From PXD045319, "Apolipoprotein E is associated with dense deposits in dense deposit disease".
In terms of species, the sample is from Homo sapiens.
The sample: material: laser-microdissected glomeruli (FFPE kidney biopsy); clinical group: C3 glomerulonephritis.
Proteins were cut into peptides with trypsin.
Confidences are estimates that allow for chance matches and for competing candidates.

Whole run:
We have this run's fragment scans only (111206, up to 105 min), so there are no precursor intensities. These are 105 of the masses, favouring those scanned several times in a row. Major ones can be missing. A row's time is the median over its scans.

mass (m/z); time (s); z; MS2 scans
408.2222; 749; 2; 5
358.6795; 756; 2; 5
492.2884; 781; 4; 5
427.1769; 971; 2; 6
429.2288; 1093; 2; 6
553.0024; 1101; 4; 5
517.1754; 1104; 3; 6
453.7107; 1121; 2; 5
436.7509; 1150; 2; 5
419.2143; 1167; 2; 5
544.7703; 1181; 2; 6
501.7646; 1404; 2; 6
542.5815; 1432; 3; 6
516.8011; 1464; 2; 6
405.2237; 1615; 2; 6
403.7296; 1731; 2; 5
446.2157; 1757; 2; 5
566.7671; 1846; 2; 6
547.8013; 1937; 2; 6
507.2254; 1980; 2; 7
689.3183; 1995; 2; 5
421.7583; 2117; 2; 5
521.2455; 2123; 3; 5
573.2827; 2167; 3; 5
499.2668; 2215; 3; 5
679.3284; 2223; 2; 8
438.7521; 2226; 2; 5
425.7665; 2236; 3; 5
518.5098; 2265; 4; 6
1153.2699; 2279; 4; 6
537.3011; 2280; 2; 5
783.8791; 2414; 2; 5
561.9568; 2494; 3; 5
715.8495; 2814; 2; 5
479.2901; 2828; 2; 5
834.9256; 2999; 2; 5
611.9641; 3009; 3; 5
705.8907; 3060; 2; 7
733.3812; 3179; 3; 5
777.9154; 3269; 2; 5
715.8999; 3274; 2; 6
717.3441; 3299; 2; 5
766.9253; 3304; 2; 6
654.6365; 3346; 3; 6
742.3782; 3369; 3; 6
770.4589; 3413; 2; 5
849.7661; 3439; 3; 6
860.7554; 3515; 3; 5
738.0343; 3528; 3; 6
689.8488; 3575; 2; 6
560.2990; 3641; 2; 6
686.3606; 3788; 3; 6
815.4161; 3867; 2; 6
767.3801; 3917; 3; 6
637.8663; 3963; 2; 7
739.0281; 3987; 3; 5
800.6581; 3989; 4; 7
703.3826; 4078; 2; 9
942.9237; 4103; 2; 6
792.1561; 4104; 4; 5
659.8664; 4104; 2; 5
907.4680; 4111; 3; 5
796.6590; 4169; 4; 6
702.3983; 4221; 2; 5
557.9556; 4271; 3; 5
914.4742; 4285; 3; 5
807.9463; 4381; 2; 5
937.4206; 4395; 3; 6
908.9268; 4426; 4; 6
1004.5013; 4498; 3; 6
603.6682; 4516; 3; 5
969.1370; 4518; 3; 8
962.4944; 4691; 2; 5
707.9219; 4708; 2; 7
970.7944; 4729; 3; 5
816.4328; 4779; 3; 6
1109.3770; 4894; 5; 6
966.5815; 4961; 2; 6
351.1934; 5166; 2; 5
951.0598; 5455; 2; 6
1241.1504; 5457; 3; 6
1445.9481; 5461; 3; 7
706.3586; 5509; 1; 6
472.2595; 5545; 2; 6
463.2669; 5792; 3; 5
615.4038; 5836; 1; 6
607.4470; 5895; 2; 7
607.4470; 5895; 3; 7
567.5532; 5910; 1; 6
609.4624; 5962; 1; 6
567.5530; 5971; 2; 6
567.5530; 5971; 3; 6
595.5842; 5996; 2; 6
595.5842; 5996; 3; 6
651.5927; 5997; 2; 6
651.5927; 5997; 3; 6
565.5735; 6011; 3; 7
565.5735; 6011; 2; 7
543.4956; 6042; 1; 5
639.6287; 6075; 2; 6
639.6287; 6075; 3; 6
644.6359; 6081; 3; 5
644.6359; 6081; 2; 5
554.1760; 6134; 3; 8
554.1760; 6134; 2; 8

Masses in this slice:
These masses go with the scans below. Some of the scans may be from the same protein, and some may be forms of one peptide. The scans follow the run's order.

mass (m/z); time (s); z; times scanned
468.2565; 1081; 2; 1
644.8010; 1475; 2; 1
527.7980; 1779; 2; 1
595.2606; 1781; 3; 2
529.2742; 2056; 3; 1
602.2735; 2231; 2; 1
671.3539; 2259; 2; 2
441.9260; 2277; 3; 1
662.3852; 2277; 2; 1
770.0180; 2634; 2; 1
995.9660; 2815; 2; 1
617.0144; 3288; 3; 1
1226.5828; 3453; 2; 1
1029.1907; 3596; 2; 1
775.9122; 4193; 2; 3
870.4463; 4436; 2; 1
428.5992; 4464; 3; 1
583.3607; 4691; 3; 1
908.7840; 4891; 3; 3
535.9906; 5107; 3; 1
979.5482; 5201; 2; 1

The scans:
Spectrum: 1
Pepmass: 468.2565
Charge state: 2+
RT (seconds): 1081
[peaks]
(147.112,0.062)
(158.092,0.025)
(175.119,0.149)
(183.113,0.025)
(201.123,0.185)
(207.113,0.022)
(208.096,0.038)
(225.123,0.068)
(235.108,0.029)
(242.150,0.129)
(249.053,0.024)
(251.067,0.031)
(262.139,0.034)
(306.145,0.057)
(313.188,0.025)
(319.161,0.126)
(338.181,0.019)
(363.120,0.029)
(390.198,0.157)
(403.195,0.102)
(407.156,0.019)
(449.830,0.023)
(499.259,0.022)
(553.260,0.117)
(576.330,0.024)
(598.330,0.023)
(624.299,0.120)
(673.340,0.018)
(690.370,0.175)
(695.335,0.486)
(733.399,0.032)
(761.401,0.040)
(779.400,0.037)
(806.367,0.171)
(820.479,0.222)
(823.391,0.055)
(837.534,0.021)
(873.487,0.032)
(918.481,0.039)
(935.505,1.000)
ID: DINRVYR (0.95)
Ions assigned:
y1-NH3 158.092
y1 175.119
a2 201.123
y2 338.181
b4 499.259
y4-NH3 576.330
b5 598.330
y5-NH3 690.370
a6 733.399
b6 761.401
y6 820.479
precursor 935.505
Likely also present: LQAAYAGDK/2 at m/z 468.74, with y1 147.112, b2 242.150, y2 262.139, b3 313.188, y3 319.161, y4 390.198, y5 553.260, y6 624.299, y7 695.335, y8 823.391

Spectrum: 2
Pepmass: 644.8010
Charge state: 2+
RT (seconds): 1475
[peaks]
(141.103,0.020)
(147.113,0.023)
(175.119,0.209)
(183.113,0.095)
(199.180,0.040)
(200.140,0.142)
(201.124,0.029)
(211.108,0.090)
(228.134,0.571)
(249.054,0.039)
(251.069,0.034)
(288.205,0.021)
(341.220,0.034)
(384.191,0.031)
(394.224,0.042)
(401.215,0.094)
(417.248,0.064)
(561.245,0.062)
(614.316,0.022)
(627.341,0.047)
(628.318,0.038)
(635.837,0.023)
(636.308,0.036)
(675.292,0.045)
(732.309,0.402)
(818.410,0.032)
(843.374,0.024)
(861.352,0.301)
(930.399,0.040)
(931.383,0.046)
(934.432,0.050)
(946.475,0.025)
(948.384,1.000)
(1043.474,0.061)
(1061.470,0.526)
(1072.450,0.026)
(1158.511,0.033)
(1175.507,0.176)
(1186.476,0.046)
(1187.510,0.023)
ID: INISEGNC[Carbamidomethyl]PER (0.99)
Ions assigned:
y1 175.119
internal-IS-H2O 183.113
a2 200.140
internal-IS 201.124
b2-NH3 211.108
b2 228.134
b3 341.220
y3-NH3 384.191
y3 401.215
y4 561.245
b6 614.316
y5 675.292
y6 732.309
y7 861.352
y8 948.384
y9 1061.470
y10 1175.507

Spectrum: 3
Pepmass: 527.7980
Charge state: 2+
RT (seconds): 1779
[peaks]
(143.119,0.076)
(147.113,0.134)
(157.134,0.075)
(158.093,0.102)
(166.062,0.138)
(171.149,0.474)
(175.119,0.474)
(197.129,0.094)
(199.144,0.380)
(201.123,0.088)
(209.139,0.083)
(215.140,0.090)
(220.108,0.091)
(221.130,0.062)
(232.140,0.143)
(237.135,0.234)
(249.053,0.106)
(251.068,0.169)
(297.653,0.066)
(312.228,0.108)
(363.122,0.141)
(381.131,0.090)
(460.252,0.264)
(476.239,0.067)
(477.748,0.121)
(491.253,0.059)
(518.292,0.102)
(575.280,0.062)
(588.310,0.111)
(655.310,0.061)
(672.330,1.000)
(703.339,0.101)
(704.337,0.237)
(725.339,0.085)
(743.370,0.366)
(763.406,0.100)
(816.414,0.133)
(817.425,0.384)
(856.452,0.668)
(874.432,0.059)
ID: VVIAPDTSPR (0.99)
Ions assigned:
y1-NH3 158.093
a2 171.149
y1 175.119
b2 199.144
b3 312.228
y4 460.252
y5 575.280
y6-NH3 655.310
y6 672.330
y7 743.370
y8 856.452

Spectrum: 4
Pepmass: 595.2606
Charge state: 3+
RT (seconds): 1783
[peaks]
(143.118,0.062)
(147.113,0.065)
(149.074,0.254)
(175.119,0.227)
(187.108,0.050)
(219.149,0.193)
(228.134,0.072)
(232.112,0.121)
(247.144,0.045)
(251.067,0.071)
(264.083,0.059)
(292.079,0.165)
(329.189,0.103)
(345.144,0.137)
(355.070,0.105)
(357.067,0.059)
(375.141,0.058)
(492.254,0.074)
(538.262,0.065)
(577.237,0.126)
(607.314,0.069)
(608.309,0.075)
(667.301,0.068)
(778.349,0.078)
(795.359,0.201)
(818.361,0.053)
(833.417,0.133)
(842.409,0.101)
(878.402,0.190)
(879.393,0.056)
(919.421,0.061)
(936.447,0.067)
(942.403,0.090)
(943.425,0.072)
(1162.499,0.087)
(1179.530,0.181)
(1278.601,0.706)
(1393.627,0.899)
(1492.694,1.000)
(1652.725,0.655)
ID: MC[Carbamidomethyl]VDVNEC[Carbamidomethyl]QRYPGR (0.99)
Ions assigned:
y1 175.119
a2 264.083
b2 292.079
y3 329.189
y4 492.254
y13-NH3 2+ 818.361
y7-NH3 919.421
y7 936.447
y9-NH3 1162.499
y9 1179.530
y10 1278.601
y11 1393.627
y12 1492.694
y13 1652.725

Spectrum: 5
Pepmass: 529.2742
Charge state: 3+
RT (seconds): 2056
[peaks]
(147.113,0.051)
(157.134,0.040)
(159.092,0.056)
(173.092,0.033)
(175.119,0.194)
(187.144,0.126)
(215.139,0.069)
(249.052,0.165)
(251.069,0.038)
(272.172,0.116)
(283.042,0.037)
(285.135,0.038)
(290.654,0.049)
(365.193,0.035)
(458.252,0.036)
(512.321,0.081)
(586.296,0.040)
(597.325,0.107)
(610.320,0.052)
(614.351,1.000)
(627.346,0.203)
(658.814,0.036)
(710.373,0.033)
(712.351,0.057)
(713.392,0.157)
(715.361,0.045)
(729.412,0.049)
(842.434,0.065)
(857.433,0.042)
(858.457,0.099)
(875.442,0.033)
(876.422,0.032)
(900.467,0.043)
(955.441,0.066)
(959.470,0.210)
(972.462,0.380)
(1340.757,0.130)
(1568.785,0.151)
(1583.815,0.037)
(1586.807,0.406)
ID: RLIEDTEDWRPR (0.99)
Ions assigned:
immonium W 159.092
y1 175.119
y2 272.172
y5 2+ 365.193
b4 512.321
y4-NH3 597.325
b5-NH3 610.320
y4 614.351
b5 627.346
y10 2+ 658.814
y5-NH3 712.351
y11 2+ 715.361
b7 857.433
b8-NH3 955.441
y7 959.470
b8 972.462

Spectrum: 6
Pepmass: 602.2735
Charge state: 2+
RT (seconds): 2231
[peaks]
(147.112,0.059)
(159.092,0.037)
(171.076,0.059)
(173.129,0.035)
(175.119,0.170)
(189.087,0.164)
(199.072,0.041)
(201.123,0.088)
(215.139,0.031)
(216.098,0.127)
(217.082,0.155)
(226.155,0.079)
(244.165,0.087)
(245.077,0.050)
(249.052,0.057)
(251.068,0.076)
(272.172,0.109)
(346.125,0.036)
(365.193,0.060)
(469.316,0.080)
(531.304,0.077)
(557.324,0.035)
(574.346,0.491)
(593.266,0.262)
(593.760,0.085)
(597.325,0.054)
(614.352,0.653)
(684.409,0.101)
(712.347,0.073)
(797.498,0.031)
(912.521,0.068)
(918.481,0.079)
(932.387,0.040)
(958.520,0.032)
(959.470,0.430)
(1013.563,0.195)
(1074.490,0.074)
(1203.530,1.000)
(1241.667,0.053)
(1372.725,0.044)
Against scan 5, this peptide measures about 382.27 Da lighter. The peaks in common include that scan's y1, y2, y4, y5 2+ and y7. Shifted by that mass: that scan's b5 to 245.077 (b2 here).
ID: EDTEDWRPR (0.99)
Ions assigned:
immonium W 159.092
y1 175.119
a2 217.082
b2 245.077
y2 272.172
b3 346.125
y5 2+ 365.193
precursor-H2O 2+ 593.266
precursor-NH3 2+ 593.760
y4-NH3 597.325
y4 614.352
y5-NH3 712.347
y7 959.470
y8 1074.490

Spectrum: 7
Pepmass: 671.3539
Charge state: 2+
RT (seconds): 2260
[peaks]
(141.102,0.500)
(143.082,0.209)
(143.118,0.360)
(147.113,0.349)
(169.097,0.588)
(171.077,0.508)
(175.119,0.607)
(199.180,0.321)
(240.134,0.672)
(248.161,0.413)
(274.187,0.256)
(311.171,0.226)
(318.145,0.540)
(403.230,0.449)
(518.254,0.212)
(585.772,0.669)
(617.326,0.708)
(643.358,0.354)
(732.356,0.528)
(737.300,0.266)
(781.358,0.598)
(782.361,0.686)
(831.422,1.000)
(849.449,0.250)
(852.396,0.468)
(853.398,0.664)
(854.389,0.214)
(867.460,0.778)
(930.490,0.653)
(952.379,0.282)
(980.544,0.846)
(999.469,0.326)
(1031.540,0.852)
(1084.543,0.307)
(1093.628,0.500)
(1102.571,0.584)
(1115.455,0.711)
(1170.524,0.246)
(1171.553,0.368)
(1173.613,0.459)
ID: APAATVVDVDEVR (0.99)
Ions assigned:
a2 141.102
internal-AA 143.082
b2 169.097
y1 175.119
b3 240.134
y2 274.187
b4 311.171
y3 403.230
y4 518.254
y5 617.326
y6 732.356
y7 831.422
y8 930.490
y9 1031.540
y10 1102.571
y11 1173.613

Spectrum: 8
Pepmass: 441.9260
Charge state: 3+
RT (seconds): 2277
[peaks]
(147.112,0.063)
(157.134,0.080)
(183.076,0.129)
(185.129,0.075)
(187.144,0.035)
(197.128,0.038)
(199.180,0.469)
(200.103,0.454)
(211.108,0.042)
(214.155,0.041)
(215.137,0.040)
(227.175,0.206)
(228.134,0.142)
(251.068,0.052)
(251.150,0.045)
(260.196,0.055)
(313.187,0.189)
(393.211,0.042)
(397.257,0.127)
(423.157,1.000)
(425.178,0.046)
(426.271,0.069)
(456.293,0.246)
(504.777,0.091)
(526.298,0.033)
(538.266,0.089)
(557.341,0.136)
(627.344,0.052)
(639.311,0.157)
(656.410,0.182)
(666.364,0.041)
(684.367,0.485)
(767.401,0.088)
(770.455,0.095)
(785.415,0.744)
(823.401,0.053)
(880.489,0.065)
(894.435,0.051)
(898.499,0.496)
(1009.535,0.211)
ID: ILAQITGTEHLK (0.99)
Ions assigned:
y1 147.112
internal-LA-CO 157.134
internal-LA 185.129
internal-IT-CO 187.144
internal-IT-H2O 197.128
a2 199.180
internal-AQ 200.103
internal-IT 215.137
b2 227.175
internal-HL 251.150
y2 260.196
internal-LAQ 313.187
y7 2+ 393.211
y3 397.257
internal-GTEH 425.178
b4 426.271
y9-H2O 2+ 504.777
y4 526.298
y5 627.344
y6 684.367
y7-H2O 767.401
y7 785.415
y8-H2O 880.489
y8 898.499
y9-NH3 1009.535

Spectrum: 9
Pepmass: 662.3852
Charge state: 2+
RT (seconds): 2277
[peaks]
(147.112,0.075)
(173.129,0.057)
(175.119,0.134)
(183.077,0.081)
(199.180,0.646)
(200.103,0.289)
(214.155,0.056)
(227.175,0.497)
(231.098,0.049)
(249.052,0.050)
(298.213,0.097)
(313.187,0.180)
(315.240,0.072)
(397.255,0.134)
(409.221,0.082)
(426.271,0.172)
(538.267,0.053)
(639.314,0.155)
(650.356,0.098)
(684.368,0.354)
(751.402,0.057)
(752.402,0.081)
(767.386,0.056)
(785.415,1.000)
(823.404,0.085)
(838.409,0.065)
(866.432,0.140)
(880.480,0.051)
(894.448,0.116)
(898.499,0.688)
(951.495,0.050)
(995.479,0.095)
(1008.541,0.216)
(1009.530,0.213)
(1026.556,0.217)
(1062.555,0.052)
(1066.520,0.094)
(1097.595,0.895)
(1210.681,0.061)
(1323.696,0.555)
Same neutral mass as scan 8, in a different charge state and at about the same time. The peaks in common include scan 8's b2, b4, y1, y3, y6, y7 and y8.
ID: ILAQITGTEHLK (0.99)
Ions assigned:
y1 147.112
a2 199.180
internal-AQ 200.103
b2 227.175
internal-TE 231.098
b3 298.213
internal-LAQ 313.187
y3 397.255
b4 426.271
y6 684.368
y7 785.415
y8-H2O 880.480
y8 898.499
y9-H2O 1008.541
y9-NH3 1009.530
y9 1026.556
y10 1097.595
y11 1210.681

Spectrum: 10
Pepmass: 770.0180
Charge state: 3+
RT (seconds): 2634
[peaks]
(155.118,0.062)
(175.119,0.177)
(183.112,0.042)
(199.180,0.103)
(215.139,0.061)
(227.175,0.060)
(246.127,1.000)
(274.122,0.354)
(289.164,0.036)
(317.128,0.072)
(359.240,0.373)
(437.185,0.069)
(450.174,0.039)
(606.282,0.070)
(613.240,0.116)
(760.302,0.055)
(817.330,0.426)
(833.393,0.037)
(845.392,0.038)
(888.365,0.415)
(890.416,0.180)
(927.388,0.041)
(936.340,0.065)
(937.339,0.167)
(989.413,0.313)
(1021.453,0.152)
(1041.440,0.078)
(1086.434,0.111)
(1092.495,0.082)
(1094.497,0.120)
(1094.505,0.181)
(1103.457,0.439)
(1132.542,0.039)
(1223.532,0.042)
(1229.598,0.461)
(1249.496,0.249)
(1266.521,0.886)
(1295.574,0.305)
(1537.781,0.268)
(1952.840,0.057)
ID: IIEVEEEQEDPYLN[Deamidated]DRC[Carbamidomethyl]R (0.80)
Ions assigned:
y1 175.119
a2 199.180
b2 227.175
y3 2+ 246.127
y4 606.282
y14 2+ 927.388
y16 2+ 1041.440
y8 1094.505
y15 1952.840

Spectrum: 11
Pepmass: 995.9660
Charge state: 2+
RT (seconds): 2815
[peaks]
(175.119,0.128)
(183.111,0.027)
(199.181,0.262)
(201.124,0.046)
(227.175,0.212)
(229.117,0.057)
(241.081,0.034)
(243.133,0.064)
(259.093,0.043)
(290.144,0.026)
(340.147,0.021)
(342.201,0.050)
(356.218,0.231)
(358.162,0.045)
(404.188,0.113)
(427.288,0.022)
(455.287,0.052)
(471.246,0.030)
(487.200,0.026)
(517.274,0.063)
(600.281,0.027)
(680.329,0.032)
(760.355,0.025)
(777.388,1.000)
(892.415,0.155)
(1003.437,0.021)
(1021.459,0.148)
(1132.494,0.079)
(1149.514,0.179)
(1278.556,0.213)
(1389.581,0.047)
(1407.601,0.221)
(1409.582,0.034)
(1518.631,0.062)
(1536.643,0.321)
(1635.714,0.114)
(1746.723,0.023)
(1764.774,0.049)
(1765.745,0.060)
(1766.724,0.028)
ID: IIEVEEEQEDPYLNDR (0.99)
Ions assigned:
y1 175.119
a2 199.181
internal-EV-CO 201.124
b2 227.175
internal-EV 229.117
internal-EE-H2O 241.081
internal-IE 243.133
internal-EE 259.093
y2 290.144
internal-IEV 342.201
b3 356.218
internal-EVE 358.162
y3 404.188
a4 427.288
b4 455.287
internal-IEVE 471.246
internal-EVEE 487.200
y4 517.274
y5 680.329
y6-NH3 760.355
y6 777.388
y7 892.415
y8 1021.459
y9-NH3 1132.494
y9 1149.514
y10 1278.556
y11-H2O 1389.581
y11 1407.601
y12-H2O 1518.631
y12 1536.643
y13 1635.714

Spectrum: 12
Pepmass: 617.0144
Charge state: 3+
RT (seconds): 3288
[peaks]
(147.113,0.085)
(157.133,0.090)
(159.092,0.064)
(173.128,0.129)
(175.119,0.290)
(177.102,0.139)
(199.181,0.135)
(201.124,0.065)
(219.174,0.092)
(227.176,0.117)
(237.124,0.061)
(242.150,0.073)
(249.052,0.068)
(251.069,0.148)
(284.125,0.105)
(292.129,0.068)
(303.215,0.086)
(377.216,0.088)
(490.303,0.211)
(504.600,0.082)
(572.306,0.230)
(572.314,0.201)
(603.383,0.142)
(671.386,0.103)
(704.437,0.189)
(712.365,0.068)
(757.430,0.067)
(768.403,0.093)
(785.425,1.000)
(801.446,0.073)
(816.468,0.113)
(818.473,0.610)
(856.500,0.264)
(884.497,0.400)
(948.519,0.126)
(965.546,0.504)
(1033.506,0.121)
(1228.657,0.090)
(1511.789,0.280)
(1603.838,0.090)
ID: RK[Methyl]GTDVNVFNTILTTR (0.70); alternatively R[Methyl]KGTDVNVFNTILTTR (0.10); alternatively RKGTD[Methyl]VNVFNTILTTR (0.05)
Ions assigned under the best match:
y1 175.119
internal-IL-CO 199.181
internal-IL 227.176
y3 377.216
y4 490.303
b5 572.314
y5 603.383
b6 671.386
y6 704.437
a7 757.430
b7-NH3 768.403
b7 785.425
y7-NH3 801.446
y7 818.473
a8 856.500
b8 884.497
y8-NH3 948.519
y8 965.546
b11-H2O 1228.657

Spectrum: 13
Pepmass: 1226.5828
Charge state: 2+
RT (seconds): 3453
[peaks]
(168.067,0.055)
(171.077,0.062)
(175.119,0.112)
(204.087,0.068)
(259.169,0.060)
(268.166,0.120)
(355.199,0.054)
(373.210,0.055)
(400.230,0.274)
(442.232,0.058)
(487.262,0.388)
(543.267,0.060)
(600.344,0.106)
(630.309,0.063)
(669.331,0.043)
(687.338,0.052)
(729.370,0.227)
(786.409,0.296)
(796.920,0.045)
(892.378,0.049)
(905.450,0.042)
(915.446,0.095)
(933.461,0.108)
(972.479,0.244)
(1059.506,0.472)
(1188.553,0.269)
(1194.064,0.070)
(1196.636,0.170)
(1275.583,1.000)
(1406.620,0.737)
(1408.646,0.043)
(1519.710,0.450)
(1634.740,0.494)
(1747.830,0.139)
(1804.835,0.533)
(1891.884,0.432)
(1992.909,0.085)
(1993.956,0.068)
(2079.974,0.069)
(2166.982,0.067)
ID: ATLSSTSGLDLMSESGEGEISPQR (0.99)
Ions assigned:
y1 175.119
b3-H2O 268.166
b4-H2O 355.199
b4 373.210
y3 400.230
b5-H2O 442.232
y4 487.262
b6-H2O 543.267
y5 600.344
b7-H2O 630.309
b8-H2O 687.338
y7 786.409
y8 915.446
b10 933.461
y9 972.479
y10 1059.506
y11 1188.553
y12 1275.583
y13 1406.620
y14 1519.710
y15 1634.740
y16 1747.830
y17 1804.835
y18 1891.884
y19 1992.909
y20 2079.974
y21 2166.982

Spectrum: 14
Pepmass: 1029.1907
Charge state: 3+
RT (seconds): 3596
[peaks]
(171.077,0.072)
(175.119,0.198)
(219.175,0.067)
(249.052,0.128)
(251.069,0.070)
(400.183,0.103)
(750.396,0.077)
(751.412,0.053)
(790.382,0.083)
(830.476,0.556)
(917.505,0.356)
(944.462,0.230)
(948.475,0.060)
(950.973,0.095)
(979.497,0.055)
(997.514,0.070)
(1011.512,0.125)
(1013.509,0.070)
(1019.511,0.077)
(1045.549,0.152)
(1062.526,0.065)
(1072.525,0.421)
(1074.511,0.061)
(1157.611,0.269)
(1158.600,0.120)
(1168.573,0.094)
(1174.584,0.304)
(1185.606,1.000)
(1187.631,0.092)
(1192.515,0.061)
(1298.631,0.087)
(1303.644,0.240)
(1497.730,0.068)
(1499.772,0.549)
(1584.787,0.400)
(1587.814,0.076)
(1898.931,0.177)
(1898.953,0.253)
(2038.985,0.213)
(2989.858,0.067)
ID: EDRVTTEIQLPSQSPVEEQSPASLSSLR selected as M+2 (0.90)
Ions assigned:
y1 175.119
internal-PSQS 400.183
y14 2+ 750.396
y8 830.476
y9 917.505
b8 944.462
y19-H2O 2+ 997.514
y10 1045.549
b9 1072.525
a10 1157.611
b10-NH3 1168.573
y11 1174.584
b10 1185.606
y12 1303.644
b13 1497.730
y14 1499.772
b14 1584.787
y18 1898.953
b18 2038.985

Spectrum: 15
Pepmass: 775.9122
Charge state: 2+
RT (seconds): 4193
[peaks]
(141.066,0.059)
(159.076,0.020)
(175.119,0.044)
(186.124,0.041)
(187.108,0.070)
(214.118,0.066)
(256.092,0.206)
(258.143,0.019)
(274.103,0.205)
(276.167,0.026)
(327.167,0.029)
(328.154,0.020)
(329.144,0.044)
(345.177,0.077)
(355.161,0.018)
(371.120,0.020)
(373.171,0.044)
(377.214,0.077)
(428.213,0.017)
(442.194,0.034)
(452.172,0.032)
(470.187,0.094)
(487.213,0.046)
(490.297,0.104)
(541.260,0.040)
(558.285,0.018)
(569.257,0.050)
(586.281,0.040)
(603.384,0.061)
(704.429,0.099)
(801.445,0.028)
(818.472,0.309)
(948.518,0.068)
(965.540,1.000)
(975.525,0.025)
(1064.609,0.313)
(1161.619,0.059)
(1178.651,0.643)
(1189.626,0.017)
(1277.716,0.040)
ID: GTDVNVFNTILTTR (0.99)
Ions assigned:
b2-H2O 141.066
b2 159.076
y1 175.119
internal-VN-CO 186.124
internal-VN 214.118
b3-H2O 256.092
b3 274.103
y2 276.167
internal-DVN 329.144
a4 345.177
b4-H2O 355.161
b4 373.171
y3 377.214
internal-DVNV 428.213
b5-NH3 470.187
b5 487.213
y4 490.297
a6 558.285
b6-NH3 569.257
b6 586.281
y5 603.384
y6 704.429
y7-NH3 801.445
y7 818.472
y8-NH3 948.518
y8 965.540
y9 1064.609
y10-NH3 1161.619
y10 1178.651
y11 1277.716

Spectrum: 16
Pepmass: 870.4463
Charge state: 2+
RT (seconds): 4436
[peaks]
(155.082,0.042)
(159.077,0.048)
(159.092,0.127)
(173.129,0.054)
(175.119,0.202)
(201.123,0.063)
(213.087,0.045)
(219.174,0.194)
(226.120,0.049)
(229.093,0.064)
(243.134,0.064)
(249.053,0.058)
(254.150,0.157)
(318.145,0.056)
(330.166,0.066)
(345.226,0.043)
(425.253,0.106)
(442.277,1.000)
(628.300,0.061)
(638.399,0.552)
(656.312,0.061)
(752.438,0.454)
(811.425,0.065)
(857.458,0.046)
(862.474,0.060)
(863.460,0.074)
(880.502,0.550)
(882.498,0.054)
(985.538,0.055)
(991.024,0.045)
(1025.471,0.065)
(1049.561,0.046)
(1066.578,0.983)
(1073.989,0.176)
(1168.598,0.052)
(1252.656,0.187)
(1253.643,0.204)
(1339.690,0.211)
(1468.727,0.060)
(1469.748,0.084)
ID: ASLESWWQNPVPGLR (0.99)
Ions assigned:
internal-PG 155.082
b2 159.077
immonium W 159.092
internal-SL-CO 173.129
y1 175.119
internal-SL 201.123
internal-LE 243.134
b3-H2O 254.150
internal-SLE 330.166
y3 345.226
y4-NH3 425.253
y4 442.277
y6 638.399
y7 752.438
y8 880.502
y9-NH3 1049.561
y9 1066.578
y10 1252.656
y11 1339.690
y12 1468.727

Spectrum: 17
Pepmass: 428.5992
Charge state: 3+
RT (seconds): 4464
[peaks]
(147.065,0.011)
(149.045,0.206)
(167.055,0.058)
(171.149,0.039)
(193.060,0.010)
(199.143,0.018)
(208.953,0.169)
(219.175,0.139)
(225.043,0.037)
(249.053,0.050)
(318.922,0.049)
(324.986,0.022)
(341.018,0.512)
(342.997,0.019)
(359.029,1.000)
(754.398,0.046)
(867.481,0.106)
ID: no confident match

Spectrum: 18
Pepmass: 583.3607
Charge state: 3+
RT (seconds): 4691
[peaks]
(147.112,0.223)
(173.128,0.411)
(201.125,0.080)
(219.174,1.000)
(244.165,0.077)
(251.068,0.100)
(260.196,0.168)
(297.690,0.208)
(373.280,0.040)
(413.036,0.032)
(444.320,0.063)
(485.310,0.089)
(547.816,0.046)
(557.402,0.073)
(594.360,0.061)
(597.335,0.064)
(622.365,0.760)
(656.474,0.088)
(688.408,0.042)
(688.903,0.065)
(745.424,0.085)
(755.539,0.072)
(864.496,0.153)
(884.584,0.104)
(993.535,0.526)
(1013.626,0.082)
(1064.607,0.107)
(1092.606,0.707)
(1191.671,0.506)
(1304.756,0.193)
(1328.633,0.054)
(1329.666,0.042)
ID: K[Methyl]ALTGHLEEVVLALLK (0.80)
Ions assigned:
y1 147.112
y2 260.196
y3 373.280
y4 444.320
b5 485.310
y5 557.402
b6 622.365
y6 656.474
b13 2+ 688.408
b13 2+ iso1 688.903
y7 755.539
b8 864.496
y8 884.584
b9 993.535
y9 1013.626
a10 1064.607
b10 1092.606
b11 1191.671
b12 1304.756

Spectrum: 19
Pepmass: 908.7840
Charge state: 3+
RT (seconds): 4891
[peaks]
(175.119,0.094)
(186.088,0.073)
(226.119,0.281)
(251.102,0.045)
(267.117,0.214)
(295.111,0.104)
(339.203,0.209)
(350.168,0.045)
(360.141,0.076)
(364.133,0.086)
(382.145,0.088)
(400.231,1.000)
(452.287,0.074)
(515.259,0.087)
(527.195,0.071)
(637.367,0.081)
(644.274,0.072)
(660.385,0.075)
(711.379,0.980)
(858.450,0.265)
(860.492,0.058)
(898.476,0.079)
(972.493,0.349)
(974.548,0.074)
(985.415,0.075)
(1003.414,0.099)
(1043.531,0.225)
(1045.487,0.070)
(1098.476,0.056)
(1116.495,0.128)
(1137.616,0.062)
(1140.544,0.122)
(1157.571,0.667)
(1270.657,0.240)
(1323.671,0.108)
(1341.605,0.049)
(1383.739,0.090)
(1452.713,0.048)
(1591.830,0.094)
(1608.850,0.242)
ID: MYSYVTEELPQLINANFPVDPQR (0.99)
Ions assigned:
y1 175.119
internal-NA 186.088
internal-PQ 226.119
internal-YS 251.102
a2 267.117
b2 295.111
internal-LPQ 339.203
internal-TEE 360.141
b3-H2O 364.133
b3 382.145
y3 400.231
internal-LPQL 452.287
y4 515.259
b4-H2O 527.195
internal-PQLINA 637.367
b5 644.274
y6 711.379
y7 858.450
y8 972.493
b8 1003.414
y9 1043.531
b9-H2O 1098.476
b9 1116.495
y10-NH3 1140.544
y10 1157.571
y11 1270.657
b11 1341.605
y12 1383.739
y14-NH3 1591.830
y14 1608.850

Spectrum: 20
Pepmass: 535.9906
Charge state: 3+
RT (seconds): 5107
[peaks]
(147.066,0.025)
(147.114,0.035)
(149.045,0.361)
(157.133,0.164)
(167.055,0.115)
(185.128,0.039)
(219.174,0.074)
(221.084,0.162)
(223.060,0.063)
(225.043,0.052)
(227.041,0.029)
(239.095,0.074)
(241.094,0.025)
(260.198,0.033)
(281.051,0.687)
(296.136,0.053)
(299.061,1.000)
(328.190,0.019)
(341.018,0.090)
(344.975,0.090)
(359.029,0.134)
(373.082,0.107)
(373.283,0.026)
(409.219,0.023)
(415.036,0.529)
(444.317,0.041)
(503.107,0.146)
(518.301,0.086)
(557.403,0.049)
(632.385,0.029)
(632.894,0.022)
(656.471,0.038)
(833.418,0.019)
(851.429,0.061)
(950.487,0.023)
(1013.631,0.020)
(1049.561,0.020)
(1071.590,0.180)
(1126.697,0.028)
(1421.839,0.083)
ID: ALTGHLEEVVLALLK (0.90)
Ions assigned:
y1 147.114
a2 157.133
b2 185.128
y2 260.198
y3 373.283
y4 444.317
y5 557.403
y11 2+ 632.385
y6 656.471
b8-H2O 833.418
b8 851.429
b9 950.487
y9 1013.631
b10 1049.561
y10 1126.697
y13 1421.839

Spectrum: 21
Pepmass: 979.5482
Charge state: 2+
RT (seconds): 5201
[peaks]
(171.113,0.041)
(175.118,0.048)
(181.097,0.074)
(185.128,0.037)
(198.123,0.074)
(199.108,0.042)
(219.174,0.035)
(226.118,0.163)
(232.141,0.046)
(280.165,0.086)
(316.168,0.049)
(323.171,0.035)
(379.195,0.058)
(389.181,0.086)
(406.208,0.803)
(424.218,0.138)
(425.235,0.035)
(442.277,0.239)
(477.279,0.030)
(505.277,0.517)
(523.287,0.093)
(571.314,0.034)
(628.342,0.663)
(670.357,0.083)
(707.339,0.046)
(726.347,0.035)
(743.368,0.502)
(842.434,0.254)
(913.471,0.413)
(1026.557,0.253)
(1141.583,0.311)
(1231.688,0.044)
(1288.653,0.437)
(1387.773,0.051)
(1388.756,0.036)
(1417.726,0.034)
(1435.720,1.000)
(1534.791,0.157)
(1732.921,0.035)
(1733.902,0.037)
ID: unassigned

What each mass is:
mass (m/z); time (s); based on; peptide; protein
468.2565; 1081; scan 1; DINRVYR; ANXA1
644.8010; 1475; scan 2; INISEGNC[Carbamidomethyl]PER; PCBP1 (or a close relative)
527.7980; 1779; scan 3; VVIAPDTSPR; ESD
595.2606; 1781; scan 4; MC[Carbamidomethyl]VDVNEC[Carbamidomethyl]QRYPGR; FBLN1
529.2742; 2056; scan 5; RLIEDTEDWRPR; PDLIM5
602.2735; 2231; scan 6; EDTEDWRPR; PDLIM5
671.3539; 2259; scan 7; APAATVVDVDEVR; NPHS2
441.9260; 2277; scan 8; ILAQITGTEHLK; PDLIM5
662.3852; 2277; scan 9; ILAQITGTEHLK; PDLIM5
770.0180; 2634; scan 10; IIEVEEEQEDPYLN[Deamidated]DRC[Carbamidomethyl]R (uncertain); FBLN1, if the peptide is right
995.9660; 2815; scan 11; IIEVEEEQEDPYLNDR; FBLN1
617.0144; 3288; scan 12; RK[Methyl]GTDVNVFNTILTTR (site uncertain); ANXA1
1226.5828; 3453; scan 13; ATLSSTSGLDLMSESGEGEISPQR; LMO7
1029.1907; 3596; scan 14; EDRVTTEIQLPSQSPVEEQSPASLSSLR selected as M+2; LMO7
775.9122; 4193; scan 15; GTDVNVFNTILTTR; ANXA1
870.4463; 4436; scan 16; ASLESWWQNPVPGLR; OAS3
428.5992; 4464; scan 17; not assigned; -
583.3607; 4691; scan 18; K[Methyl]ALTGHLEEVVLALLK (uncertain); ANXA1, if the peptide is right
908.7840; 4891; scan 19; MYSYVTEELPQLINANFPVDPQR; ESD
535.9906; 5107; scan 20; ALTGHLEEVVLALLK; ANXA1
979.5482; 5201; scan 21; not assigned; -

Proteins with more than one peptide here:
- Scans 1, 12, 15 and 20: 4 peptides of Annexin A1 (ANXA1, P04083). These scans cover residues 99-113, 151-157 and 213-228 of its 346 residues. Scan 18 may belong here too.
- Scans 3 and 19: 2 peptides of S-formylglutathione hydrolase (ESD, P10768). These scans cover residues 77-86 and 120-142 of its 282 residues.
- Scans 4 and 11: 2 peptides of Fibulin-1 (FBLN1, P23142). These scans cover residues 164-179 and 396-409 of its 703 residues. Scan 10 may belong here too.
- Scans 5, 6, 8 and 9: 3 peptides of PDZ and LIM domain protein 5 (PDLIM5, Q96HC4). These scans cover residues 263-274 and 285-296 of its 596 residues.
- Scans 13 and 14: 2 peptides of LIM domain only protein 7 (LMO7, Q8WWI1). These scans cover residues 854-881 and 1006-1029 of its 1683 residues.